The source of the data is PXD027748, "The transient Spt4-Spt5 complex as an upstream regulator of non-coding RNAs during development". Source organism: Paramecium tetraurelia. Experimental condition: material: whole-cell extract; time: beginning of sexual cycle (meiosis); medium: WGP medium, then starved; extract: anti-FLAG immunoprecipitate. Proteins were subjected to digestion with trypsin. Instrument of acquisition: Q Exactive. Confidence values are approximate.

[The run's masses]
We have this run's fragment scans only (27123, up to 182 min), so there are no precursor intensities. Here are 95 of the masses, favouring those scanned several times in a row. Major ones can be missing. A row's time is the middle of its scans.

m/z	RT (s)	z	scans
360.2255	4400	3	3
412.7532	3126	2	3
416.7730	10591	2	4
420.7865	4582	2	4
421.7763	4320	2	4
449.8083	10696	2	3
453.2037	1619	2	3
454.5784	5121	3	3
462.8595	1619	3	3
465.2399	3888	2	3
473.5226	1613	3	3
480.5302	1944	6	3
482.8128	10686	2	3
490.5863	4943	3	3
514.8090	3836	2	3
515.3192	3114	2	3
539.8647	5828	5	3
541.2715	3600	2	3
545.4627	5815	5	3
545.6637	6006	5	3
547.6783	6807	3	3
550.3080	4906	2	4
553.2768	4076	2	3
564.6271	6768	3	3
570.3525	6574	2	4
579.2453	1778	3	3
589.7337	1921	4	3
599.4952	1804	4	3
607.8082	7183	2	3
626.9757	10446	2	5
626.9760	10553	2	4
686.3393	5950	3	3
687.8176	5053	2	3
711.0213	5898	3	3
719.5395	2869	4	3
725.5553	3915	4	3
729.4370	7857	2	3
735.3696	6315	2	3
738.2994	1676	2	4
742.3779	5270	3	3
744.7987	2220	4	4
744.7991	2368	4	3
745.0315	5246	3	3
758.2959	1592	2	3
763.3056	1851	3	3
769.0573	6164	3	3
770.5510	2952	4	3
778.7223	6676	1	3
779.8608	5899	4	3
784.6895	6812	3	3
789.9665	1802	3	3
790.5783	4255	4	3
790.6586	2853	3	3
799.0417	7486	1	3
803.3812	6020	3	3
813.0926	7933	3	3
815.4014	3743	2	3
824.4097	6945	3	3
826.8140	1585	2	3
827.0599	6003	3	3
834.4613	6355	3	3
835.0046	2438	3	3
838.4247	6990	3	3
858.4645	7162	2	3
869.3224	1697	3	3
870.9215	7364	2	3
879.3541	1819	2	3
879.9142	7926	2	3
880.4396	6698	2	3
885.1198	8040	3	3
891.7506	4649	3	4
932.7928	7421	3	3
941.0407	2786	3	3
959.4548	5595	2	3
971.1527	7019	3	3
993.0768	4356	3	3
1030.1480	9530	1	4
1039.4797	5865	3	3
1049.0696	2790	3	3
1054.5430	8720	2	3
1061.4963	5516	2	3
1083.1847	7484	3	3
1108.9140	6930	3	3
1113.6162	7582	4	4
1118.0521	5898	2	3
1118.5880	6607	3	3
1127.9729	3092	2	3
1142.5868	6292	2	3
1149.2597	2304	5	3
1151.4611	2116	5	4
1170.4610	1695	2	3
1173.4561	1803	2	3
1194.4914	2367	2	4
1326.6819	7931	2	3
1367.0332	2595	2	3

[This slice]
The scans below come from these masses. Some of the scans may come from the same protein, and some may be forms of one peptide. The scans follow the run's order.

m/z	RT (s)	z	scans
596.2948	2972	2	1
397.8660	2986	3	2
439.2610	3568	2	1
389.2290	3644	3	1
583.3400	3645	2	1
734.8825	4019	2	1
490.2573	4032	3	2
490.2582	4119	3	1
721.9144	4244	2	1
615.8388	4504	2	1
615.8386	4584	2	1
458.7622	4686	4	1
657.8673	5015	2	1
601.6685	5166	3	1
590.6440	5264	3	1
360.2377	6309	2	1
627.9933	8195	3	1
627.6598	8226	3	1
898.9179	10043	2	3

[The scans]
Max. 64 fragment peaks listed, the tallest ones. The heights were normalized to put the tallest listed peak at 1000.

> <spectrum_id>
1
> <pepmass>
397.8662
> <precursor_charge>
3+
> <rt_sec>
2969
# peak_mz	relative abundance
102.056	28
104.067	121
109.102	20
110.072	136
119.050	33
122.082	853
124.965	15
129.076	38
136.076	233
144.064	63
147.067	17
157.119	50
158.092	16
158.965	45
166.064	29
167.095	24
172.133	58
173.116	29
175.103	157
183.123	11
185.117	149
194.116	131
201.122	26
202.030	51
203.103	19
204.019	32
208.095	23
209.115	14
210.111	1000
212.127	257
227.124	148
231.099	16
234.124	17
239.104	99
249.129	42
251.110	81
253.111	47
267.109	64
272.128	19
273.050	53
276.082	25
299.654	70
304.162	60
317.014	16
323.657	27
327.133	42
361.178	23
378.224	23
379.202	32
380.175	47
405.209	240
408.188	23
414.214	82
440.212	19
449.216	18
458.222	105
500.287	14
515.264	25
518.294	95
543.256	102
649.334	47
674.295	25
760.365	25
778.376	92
Fragment ions:
mz,ion
304.162,y2
405.209,y3
518.294,y4
649.334,y5
778.376,y6
458.222,y7++
414.214,b3
543.256,b4
674.295,b5
158.092,y1-NH3
500.287,y4-H2O
760.365,y6-H2O
449.216,y7-H2O++
515.264,a4
102.056,imm E
110.072,imm H
136.076,imm Y
Hits:
1. YIHEMLTER, probability 0.99

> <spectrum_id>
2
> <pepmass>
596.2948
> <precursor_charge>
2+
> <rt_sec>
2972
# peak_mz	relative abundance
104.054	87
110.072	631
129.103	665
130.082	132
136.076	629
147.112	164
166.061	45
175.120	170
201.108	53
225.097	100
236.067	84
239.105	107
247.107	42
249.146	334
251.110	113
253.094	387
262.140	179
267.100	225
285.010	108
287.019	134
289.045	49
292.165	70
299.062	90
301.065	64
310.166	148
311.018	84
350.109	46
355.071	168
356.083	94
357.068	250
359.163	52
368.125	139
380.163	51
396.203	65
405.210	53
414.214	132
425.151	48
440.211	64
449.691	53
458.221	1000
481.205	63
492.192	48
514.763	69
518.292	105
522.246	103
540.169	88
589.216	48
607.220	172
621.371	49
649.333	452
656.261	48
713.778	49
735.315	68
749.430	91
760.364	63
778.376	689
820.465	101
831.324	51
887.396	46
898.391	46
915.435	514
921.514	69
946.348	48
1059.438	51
Same neutral mass as scan 1, at another charge and at about the same time. Shared peaks include scan 1's b3, y3, y4, y5, y6 and y7++.
Fragment ions:
mz,ion
175.120,y1
405.210,y3
518.292,y4
649.333,y5
778.376,y6
915.435,y7
458.221,y7++
514.763,y8++
414.214,b3
760.364,y6-H2O
396.203,b3-H2O
104.054,imm M
110.072,imm H
136.076,imm Y
Hits:
1. YIHEMLTER, probability 0.99

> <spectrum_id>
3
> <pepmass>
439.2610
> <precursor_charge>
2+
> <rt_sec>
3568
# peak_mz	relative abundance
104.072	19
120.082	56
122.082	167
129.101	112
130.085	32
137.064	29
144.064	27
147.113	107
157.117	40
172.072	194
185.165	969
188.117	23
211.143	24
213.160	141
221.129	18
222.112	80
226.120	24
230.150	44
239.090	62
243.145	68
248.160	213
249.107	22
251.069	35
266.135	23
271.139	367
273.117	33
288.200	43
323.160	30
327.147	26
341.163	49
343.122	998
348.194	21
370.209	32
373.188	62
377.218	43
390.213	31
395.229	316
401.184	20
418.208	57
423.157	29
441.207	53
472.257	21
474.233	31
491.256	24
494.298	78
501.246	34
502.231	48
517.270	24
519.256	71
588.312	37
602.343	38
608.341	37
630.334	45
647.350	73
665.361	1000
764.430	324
Fragment ions:
mz,ion
147.113,y1
248.160,y2
395.229,y3
494.298,y4
608.341,y5
665.361,y6
764.430,y7
213.160,b2
129.101,y1-H2O
130.085,y1-NH3
230.150,y2-H2O
377.218,y3-H2O
647.350,y6-H2O
185.165,a2
172.072,internal GN
271.139,internal VGN
348.194,internal VFT
370.209,internal VGNV
418.208,internal GNVF
120.082,imm F
Hits:
1. LVGNVFTK, probability 0.99

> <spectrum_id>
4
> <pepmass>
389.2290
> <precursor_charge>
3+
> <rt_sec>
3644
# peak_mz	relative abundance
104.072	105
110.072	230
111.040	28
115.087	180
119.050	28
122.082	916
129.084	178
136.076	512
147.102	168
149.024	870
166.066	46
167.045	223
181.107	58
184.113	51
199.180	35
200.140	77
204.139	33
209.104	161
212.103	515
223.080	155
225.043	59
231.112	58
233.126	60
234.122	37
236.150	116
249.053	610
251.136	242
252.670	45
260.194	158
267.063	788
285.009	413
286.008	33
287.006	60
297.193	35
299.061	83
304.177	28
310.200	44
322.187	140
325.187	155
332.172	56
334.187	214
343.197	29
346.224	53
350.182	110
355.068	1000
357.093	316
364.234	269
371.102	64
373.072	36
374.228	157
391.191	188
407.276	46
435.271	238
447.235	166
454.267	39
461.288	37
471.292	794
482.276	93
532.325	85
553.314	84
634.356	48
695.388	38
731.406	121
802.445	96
Fragment ions:
mz,ion
260.194,y2
471.292,y4
236.150,y4++
634.356,y5
731.406,y6
802.445,y7
364.234,b3
435.271,b4
532.325,b5
695.388,b6
454.267,y4-NH3
346.224,b3-H2O
199.180,a2
407.276,a4
322.187,internal LHA
325.187,internal PNI
110.072,imm H
136.076,imm Y
Hits:
1. LLHAPYPNIK, probability 0.99

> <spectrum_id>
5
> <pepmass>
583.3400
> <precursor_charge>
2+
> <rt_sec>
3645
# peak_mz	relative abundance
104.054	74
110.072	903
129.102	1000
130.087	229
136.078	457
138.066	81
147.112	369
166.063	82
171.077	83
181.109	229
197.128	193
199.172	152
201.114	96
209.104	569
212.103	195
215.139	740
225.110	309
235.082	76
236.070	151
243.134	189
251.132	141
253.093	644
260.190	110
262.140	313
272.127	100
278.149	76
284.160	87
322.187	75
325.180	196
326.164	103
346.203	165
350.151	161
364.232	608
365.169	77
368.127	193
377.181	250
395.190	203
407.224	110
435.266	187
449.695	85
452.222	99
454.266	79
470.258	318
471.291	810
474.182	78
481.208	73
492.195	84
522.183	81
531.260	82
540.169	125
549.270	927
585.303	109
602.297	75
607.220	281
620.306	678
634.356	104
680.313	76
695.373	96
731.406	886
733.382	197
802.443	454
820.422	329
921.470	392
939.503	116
Same neutral mass as scan 4, at another charge and at about the same time. The peaks in common include that scan's b3, b4, y4, y5, y6 and y7.
Fragment ions:
mz,ion
147.112,y1
471.291,y4
634.356,y5
731.406,y6
802.443,y7
939.503,y8
470.258,y8++
364.232,b3
435.266,b4
129.102,y1-H2O
130.087,y1-NH3
454.266,y4-NH3
322.187,internal LHA
585.303,internal PYPNI
110.072,imm H
136.078,imm Y
Hits:
1. LLHAPYPNIK, probability 0.99
Likely also present: ELTSLAPSSMK/2 at m/z 582.30, with b2 243.134, y5 549.270, y6 620.306, y8 820.422, y9 921.470

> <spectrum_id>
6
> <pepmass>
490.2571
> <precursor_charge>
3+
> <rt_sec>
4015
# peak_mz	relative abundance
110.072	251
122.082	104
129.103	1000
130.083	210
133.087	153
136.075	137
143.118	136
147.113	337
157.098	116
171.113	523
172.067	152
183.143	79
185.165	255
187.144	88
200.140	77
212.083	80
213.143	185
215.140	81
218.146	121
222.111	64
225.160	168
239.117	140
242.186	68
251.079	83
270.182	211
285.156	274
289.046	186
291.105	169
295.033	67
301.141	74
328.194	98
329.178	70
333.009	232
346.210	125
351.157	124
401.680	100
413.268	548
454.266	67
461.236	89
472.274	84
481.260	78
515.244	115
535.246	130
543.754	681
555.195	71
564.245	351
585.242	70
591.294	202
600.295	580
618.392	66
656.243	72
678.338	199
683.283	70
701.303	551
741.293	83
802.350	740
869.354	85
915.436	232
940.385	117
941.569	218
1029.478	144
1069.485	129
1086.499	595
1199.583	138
Fragment ions:
mz,ion
147.113,y1
346.210,y3
461.236,y4
564.245,y5
701.303,y6
351.157,y6++
802.350,y7
401.680,y7++
915.436,y8
1029.478,y9
515.244,y9++
1086.499,y10
543.754,y10++
1199.583,y11
600.295,y11++
678.338,y13++
171.113,b2
270.182,b3
129.103,y1-H2O
200.140,y2-H2O
329.178,y3-NH3
535.246,y10-NH3++
591.294,y11-H2O++
143.118,a2
242.186,a3
157.098,internal GV
187.144,internal LT-CO
215.140,internal LT
285.156,internal IGN
110.072,imm H
Hits:
1. IGVIGNLTHCDQAK, probability 0.99

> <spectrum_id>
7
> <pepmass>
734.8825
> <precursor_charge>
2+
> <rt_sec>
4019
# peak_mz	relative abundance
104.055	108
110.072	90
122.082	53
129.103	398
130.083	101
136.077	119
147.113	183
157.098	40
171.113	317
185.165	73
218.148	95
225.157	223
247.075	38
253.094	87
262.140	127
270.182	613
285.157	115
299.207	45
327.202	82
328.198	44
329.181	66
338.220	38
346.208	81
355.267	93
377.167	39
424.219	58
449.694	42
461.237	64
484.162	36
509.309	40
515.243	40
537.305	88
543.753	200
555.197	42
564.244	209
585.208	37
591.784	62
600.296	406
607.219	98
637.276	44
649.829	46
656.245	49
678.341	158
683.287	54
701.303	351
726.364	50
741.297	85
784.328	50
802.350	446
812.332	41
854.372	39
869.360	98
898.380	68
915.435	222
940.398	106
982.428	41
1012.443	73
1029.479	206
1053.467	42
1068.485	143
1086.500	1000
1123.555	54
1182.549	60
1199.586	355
Same neutral mass as scan 6, in a different charge state and at about the same time. The peaks in common include scan 6's y8, y9, y9++, y10, y10++, y11, y11++ and y13++.
Fragment ions:
mz,ion
147.113,y1
218.148,y2
346.208,y3
461.237,y4
564.244,y5
701.303,y6
802.350,y7
915.435,y8
1029.479,y9
515.243,y9++
1086.500,y10
543.753,y10++
1199.586,y11
600.296,y11++
649.829,y12++
678.341,y13++
171.113,b2
270.182,b3
1123.555,b11
129.103,y1-H2O
328.198,y3-H2O
329.181,y3-NH3
683.287,y6-H2O
1012.443,y9-NH3
1068.485,y10-H2O
1182.549,y11-NH3
591.784,y11-NH3++
537.305,b6-NH3
726.364,precursor-NH3++
157.098,internal GV
285.157,internal IGN
327.202,internal GVIG
484.162,internal HCDQ
110.072,imm H
Hits:
1. IGVIGNLTHCDQAK, probability 0.99

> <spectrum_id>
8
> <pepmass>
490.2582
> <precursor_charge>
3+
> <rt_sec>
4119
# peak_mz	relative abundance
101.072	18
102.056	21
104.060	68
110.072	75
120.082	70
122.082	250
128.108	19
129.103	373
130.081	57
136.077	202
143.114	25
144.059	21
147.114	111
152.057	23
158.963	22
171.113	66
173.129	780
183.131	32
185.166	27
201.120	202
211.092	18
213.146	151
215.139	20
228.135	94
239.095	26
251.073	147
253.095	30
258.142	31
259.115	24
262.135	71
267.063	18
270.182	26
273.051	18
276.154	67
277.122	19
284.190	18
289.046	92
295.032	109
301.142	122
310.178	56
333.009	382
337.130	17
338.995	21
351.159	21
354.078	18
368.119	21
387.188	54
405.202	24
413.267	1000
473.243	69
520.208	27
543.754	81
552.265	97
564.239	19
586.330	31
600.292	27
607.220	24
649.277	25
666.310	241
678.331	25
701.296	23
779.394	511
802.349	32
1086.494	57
The same neutral mass as scan 7, at another charge, but 2 min later. The peaks in common include that scan's y1, y5, y6, y7, y10, y10++, y11++ and y13++.
Fragment ions:
mz,ion
147.114,y1
564.239,y5
701.296,y6
351.159,y6++
802.349,y7
1086.494,y10
543.754,y10++
600.292,y11++
678.331,y13++
171.113,b2
270.182,b3
129.103,y1-H2O
201.120,y2-NH3
101.072,imm Q
110.072,imm H
Hits:
1. IGVIGNLTHCDQAK, probability 0.90

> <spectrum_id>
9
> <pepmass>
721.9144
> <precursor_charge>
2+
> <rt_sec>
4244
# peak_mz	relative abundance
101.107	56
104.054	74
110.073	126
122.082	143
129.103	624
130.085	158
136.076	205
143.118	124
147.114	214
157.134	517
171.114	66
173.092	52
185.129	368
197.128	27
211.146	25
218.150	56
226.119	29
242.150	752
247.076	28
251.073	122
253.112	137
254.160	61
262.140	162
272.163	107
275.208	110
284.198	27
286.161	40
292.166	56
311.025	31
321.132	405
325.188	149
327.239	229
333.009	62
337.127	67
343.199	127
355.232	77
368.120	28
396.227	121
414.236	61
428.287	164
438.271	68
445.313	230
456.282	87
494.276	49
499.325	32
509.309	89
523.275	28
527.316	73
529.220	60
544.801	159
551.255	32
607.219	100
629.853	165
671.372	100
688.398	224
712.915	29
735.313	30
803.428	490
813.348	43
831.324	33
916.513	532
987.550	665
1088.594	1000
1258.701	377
Fragment ions:
mz,ion
147.114,y1
275.208,y2
445.313,y4
688.398,y6
803.428,y7
916.513,y8
987.550,y9
494.276,y9++
1088.594,y10
544.801,y10++
1258.701,y12
629.853,y12++
185.129,b2
242.150,b3
355.232,b4
456.282,b5
527.316,b6
129.103,y1-H2O
130.085,y1-NH3
428.287,y4-NH3
671.372,y6-NH3
438.271,b5-H2O
509.309,b6-H2O
157.134,a2
327.239,a4
499.325,a6
712.915,precursor-H2O++
143.118,internal LG-CO
171.114,internal LG
173.092,internal TA
272.163,internal GLT
284.198,internal LGL
343.199,internal GLTA
414.236,internal DGLK
101.107,imm K
Hits:
1. ALGLTAIDQDGLKK, probability 0.99

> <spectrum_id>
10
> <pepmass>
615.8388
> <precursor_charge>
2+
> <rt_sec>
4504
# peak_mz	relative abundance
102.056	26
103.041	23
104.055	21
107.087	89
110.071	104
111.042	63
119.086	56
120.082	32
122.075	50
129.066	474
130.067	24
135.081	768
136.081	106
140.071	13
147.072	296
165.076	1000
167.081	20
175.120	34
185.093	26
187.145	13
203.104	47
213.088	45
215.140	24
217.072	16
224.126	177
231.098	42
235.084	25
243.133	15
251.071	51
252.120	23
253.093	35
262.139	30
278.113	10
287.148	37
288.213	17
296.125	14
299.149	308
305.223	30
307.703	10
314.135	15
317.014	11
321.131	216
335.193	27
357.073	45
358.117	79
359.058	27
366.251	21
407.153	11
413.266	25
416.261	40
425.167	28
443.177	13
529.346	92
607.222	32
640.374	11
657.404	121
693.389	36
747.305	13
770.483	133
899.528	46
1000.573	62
Fragment ions:
mz,ion
175.120,y1
416.261,y3
529.346,y4
657.404,y5
770.483,y6
899.528,y7
1000.573,y8
231.098,b2
640.374,y5-NH3
213.088,b2-H2O
314.135,b3-H2O
443.177,b4-H2O
102.056,a1
203.104,a2
Hits:
1. ETTELQIQLR, probability 0.90

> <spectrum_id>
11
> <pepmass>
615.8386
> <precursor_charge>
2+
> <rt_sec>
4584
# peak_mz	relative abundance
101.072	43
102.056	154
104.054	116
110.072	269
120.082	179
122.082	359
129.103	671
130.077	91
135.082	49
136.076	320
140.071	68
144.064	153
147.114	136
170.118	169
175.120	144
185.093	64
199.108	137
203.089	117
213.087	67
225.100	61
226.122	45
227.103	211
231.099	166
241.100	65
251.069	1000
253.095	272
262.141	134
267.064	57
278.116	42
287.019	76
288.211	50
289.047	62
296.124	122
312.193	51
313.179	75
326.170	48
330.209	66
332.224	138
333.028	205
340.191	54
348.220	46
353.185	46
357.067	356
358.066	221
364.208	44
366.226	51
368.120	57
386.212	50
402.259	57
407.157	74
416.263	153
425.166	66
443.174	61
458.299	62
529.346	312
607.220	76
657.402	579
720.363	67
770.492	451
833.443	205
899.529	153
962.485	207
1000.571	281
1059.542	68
Same precursor as scan 10. The peaks in common include that scan's b2, y1, y3, y4, y5, y6, y7 and y8.
Fragment ions:
mz,ion
175.120,y1
416.263,y3
529.346,y4
657.402,y5
770.492,y6
899.529,y7
1000.571,y8
231.099,b2
213.087,b2-H2O
443.174,b4-H2O
102.056,a1
101.072,imm Q
Hits:
1. ETTELQIQLR, probability 0.99

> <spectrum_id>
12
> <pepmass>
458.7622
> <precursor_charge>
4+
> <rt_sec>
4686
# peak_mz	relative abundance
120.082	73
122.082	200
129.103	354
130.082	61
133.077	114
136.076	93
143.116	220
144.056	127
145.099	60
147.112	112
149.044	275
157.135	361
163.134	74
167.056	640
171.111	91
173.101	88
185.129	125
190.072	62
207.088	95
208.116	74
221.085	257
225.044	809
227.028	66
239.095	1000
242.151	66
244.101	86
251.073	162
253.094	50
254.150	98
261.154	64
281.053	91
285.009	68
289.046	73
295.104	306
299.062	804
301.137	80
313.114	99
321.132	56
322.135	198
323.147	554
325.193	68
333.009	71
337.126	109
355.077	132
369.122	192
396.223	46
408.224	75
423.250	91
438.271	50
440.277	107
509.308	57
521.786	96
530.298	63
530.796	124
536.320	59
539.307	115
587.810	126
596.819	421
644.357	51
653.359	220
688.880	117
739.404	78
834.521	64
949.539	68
Against scan 9, the neutral mass is about 389.21 Da heavier. The peaks in common include scan 9's b2, b3 and y1. Shifted by that mass, divided by the ion's charge: scan 9's y4 to 834.521 (y7 here), y9++ to 688.880 (y12++ here), y10++ to 739.404 (y13++ here).
Fragment ions:
mz,ion
147.112,y1
261.154,y2
408.224,y3
536.320,y4
834.521,y7
949.539,y8
539.307,y9++
596.819,y10++
653.359,y11++
688.880,y12++
739.404,y13++
185.129,b2
242.151,b3
129.103,y1-H2O
530.298,y9-H2O++
530.796,y9-NH3++
587.810,y10-H2O++
644.357,y11-H2O++
438.271,b5-H2O
509.308,b6-H2O
157.135,a2
120.082,imm F
Hits:
1. ALGLTAIDQDGLKKFNK, probability 0.99

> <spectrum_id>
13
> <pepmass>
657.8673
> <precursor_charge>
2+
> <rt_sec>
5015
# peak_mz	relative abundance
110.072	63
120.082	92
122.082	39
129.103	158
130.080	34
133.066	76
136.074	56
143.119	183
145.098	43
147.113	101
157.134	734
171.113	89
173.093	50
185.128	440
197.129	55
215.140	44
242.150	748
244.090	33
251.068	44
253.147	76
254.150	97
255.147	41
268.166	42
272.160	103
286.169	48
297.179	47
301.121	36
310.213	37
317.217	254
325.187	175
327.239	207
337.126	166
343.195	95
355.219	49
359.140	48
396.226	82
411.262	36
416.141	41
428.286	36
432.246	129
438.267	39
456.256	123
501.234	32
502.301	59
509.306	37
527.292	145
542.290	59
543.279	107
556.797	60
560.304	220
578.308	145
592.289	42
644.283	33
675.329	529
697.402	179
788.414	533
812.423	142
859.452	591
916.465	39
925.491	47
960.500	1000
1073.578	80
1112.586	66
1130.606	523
Against scan 9, this peptide measures about 128.09 Da lighter. Recurring here: scan 9's b2, b3 and y1. Shifted by that mass: that scan's y4 to 317.217 (y3 here), y6 to 560.304 (y5 here), y7 to 675.329 (y6 here), y8 to 788.414 (y7 here), y9 to 859.452 (y8 here).
Fragment ions:
mz,ion
147.113,y1
317.217,y3
432.246,y4
560.304,y5
675.329,y6
788.414,y7
859.452,y8
960.500,y9
1073.578,y10
1130.606,y11
185.128,b2
242.150,b3
129.103,y1-H2O
542.290,y5-H2O
543.279,y5-NH3
1112.586,y11-H2O
556.797,y11-H2O++
438.267,b5-H2O
509.306,b6-H2O
157.134,a2
143.119,internal LG-CO
145.098,internal TA-CO
171.113,internal LG
173.093,internal TA
197.129,internal LT-H2O
215.140,internal LT
254.150,internal GLT-H2O
272.160,internal GLT
343.195,internal GLTA
416.141,internal DQDG
Hits:
1. ALGLTAIDQDGLK, probability 0.99
Likely also present: DCHKLGQFNLDGIAPSPR/3 at m/z 656.66, with y4 456.256, y5 527.292, y7 697.402, y8 812.423

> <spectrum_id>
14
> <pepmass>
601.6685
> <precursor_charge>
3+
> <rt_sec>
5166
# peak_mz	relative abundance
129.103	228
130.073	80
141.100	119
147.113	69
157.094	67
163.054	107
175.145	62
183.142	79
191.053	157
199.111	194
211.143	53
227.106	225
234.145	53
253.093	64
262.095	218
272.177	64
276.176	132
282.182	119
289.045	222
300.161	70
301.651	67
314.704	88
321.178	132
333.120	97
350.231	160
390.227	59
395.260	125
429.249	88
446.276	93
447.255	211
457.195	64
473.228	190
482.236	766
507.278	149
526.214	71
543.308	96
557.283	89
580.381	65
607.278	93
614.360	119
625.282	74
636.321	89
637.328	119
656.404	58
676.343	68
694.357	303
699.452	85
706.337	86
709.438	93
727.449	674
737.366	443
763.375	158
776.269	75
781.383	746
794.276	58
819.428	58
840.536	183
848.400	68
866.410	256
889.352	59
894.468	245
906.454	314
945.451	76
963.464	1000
Fragment ions:
mz,ion
147.113,y1
234.145,y2
321.178,y3
507.278,y5
636.321,y6
737.366,y7
866.410,y8
963.464,y9
482.236,y9++
446.276,b4
727.449,b7
840.536,b8
129.103,y1-H2O
848.400,y8-H2O
945.451,y9-H2O
473.228,y9-H2O++
282.182,b3-NH3
141.100,b3-H2O++
429.249,b4-NH3
709.438,b7-H2O
699.452,a7
211.143,internal PI
457.195,internal PETE
Hits:
1. IGKFPIAIPETESVSSK, probability 0.99

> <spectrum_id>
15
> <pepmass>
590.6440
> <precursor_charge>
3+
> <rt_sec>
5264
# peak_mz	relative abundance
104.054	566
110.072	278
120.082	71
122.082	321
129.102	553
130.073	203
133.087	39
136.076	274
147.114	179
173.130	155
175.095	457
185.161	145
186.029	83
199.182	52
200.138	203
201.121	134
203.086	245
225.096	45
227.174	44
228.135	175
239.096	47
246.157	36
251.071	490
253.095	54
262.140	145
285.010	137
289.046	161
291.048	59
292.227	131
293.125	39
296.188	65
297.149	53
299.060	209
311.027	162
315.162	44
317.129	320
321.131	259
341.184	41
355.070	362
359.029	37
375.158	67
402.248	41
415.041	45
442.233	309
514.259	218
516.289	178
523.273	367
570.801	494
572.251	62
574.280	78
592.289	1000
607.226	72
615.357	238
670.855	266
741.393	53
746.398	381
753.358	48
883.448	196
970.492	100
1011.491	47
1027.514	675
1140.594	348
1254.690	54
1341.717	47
Fragment ions:
mz,ion
246.157,y2
402.248,y4
516.289,y5
615.357,y6
746.398,y7
883.448,y8
442.233,y8++
970.492,y9
1027.514,y10
514.259,y10++
1140.594,y11
570.801,y11++
670.855,y13++
203.086,b2
317.129,b3
228.135,internal GVA
104.054,imm M
110.072,imm H
Hits:
1. MANLSIIGSHMVNGVAR, probability 0.99

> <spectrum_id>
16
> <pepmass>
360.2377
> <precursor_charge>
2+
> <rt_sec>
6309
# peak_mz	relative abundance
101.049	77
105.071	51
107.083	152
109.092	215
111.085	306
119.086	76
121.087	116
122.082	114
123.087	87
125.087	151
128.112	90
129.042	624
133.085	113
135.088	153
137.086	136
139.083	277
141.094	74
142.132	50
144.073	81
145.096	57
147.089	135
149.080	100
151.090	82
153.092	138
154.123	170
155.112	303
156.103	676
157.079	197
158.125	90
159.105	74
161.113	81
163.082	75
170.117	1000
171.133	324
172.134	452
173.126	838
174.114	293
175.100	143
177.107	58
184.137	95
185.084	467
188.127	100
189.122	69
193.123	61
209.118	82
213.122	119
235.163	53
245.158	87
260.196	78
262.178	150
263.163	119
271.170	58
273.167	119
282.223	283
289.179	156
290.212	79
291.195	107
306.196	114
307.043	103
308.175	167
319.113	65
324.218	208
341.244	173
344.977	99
Fragment ions: no ion series assigned
Hits: not identified

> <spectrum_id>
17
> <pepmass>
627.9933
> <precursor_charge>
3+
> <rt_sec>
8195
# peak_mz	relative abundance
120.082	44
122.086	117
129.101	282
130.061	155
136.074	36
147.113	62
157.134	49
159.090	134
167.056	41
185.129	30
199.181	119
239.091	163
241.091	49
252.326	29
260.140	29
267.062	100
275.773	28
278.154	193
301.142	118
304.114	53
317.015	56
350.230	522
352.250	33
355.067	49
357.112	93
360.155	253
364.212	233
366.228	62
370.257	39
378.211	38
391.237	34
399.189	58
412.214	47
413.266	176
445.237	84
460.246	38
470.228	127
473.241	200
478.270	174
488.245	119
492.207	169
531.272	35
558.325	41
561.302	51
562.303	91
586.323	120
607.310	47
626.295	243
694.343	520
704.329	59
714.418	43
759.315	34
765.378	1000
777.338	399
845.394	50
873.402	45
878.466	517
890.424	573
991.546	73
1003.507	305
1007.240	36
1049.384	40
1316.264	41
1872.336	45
Fragment ions:
mz,ion
147.113,y1
278.154,y2
391.237,y3
478.270,y4
607.310,y5
694.343,y6
765.378,y7
878.466,y8
991.546,y9
777.338,b6
890.424,b7
1003.507,b8
129.101,y1-H2O
873.402,b7-NH3
157.134,internal IA-CO
185.129,internal IA
304.114,internal SES
360.155,internal PFD
473.241,internal PFDI
586.323,internal PFDIL
120.082,imm F
159.090,imm W
Hits:
1. WCKPFDILIASESLMK via the M+1 peak, probability 0.99

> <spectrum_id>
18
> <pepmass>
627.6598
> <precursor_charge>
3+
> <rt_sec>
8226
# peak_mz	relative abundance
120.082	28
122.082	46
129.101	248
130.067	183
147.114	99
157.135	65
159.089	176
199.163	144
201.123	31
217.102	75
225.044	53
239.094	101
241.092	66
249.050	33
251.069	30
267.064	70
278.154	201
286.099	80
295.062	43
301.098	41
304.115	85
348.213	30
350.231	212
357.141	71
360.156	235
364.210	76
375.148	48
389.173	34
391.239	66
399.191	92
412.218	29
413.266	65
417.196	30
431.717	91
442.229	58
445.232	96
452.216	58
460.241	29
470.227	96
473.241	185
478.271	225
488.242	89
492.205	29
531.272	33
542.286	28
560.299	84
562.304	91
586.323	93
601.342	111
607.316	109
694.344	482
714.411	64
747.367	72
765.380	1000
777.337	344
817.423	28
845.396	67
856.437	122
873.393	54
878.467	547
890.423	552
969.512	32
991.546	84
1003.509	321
Fragment ions:
mz,ion
147.114,y1
278.154,y2
391.239,y3
478.271,y4
607.316,y5
694.344,y6
765.380,y7
878.467,y8
991.546,y9
777.337,b6
389.173,b6++
890.423,b7
1003.509,b8
129.101,y1-H2O
747.367,y7-H2O
873.393,b7-NH3
159.089,a1
201.123,internal SL
304.115,internal SES
360.156,internal PFD
417.196,internal SESL
473.241,internal PFDI
586.323,internal PFDIL
120.082,imm F
Hits:
1. WCKPFDILIASESLMK, probability 0.99

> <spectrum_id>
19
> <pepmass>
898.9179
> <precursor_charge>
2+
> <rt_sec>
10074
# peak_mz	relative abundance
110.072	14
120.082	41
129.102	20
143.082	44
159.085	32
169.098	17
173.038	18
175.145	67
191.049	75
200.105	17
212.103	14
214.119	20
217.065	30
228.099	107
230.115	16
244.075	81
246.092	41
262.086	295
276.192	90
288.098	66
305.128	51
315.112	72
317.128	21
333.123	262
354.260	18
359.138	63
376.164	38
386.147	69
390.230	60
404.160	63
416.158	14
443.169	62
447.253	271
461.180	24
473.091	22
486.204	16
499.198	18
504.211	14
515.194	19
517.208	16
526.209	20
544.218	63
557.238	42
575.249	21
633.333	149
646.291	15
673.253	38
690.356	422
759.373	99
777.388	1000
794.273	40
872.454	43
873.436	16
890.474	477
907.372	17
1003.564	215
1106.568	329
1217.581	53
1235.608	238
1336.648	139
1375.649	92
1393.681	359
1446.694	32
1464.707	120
Fragment ions: no ion series assigned
Hits: unassigned

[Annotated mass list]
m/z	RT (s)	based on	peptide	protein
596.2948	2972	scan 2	YIHEMLTER	Ribosomal protein (A0CRX7)
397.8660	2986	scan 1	YIHEMLTER	Ribosomal protein (A0CRX7)
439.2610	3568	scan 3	LVGNVFTK	Ribosomal protein (A0CRX7)
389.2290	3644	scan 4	LLHAPYPNIK	Ribosomal protein (A0CRX7)
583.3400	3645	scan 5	LLHAPYPNIK	Ribosomal protein (A0CRX7)
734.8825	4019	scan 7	IGVIGNLTHCDQAK	Ribosomal protein (A0CRX7)
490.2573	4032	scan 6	IGVIGNLTHCDQAK	Ribosomal protein (A0CRX7)
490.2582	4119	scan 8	IGVIGNLTHCDQAK	Ribosomal protein (A0CRX7)
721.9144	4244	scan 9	ALGLTAIDQDGLKK	Ribosomal protein (A0CRX7)
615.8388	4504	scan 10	ETTELQIQLR	Ribosomal protein (A0CRX7)
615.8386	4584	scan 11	ETTELQIQLR	Ribosomal protein (A0CRX7)
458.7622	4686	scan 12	ALGLTAIDQDGLKKFNK	Ribosomal protein (A0CRX7)
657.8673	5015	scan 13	ALGLTAIDQDGLK	Ribosomal protein (A0CRX7)
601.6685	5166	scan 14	IGKFPIAIPETESVSSK	Ribosomal protein (A0CRX7)
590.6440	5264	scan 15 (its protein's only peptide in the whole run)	MANLSIIGSHMVNGVAR	Alpha-1,4 glucan phosphorylase (A0BJ36) (rests on one peptide)
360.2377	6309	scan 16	not assigned	-
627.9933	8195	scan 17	WCKPFDILIASESLMK via the M+1 peak	Ribosomal protein (A0CRX7)
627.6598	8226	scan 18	WCKPFDILIASESLMK	Ribosomal protein (A0CRX7)
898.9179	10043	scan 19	not assigned	-

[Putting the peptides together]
- Scans 1, 2, 3, 4, 5, 6, 7, 8, 9, 10, 11, 12, 13, 14, 17 and 18: 10 peptides of Ribosomal protein (GSPATT00038894001, A0CRX7). These scans cover residues 36-44, 51-60, 76-116, 124-139 and 144-168 of its 239 residues.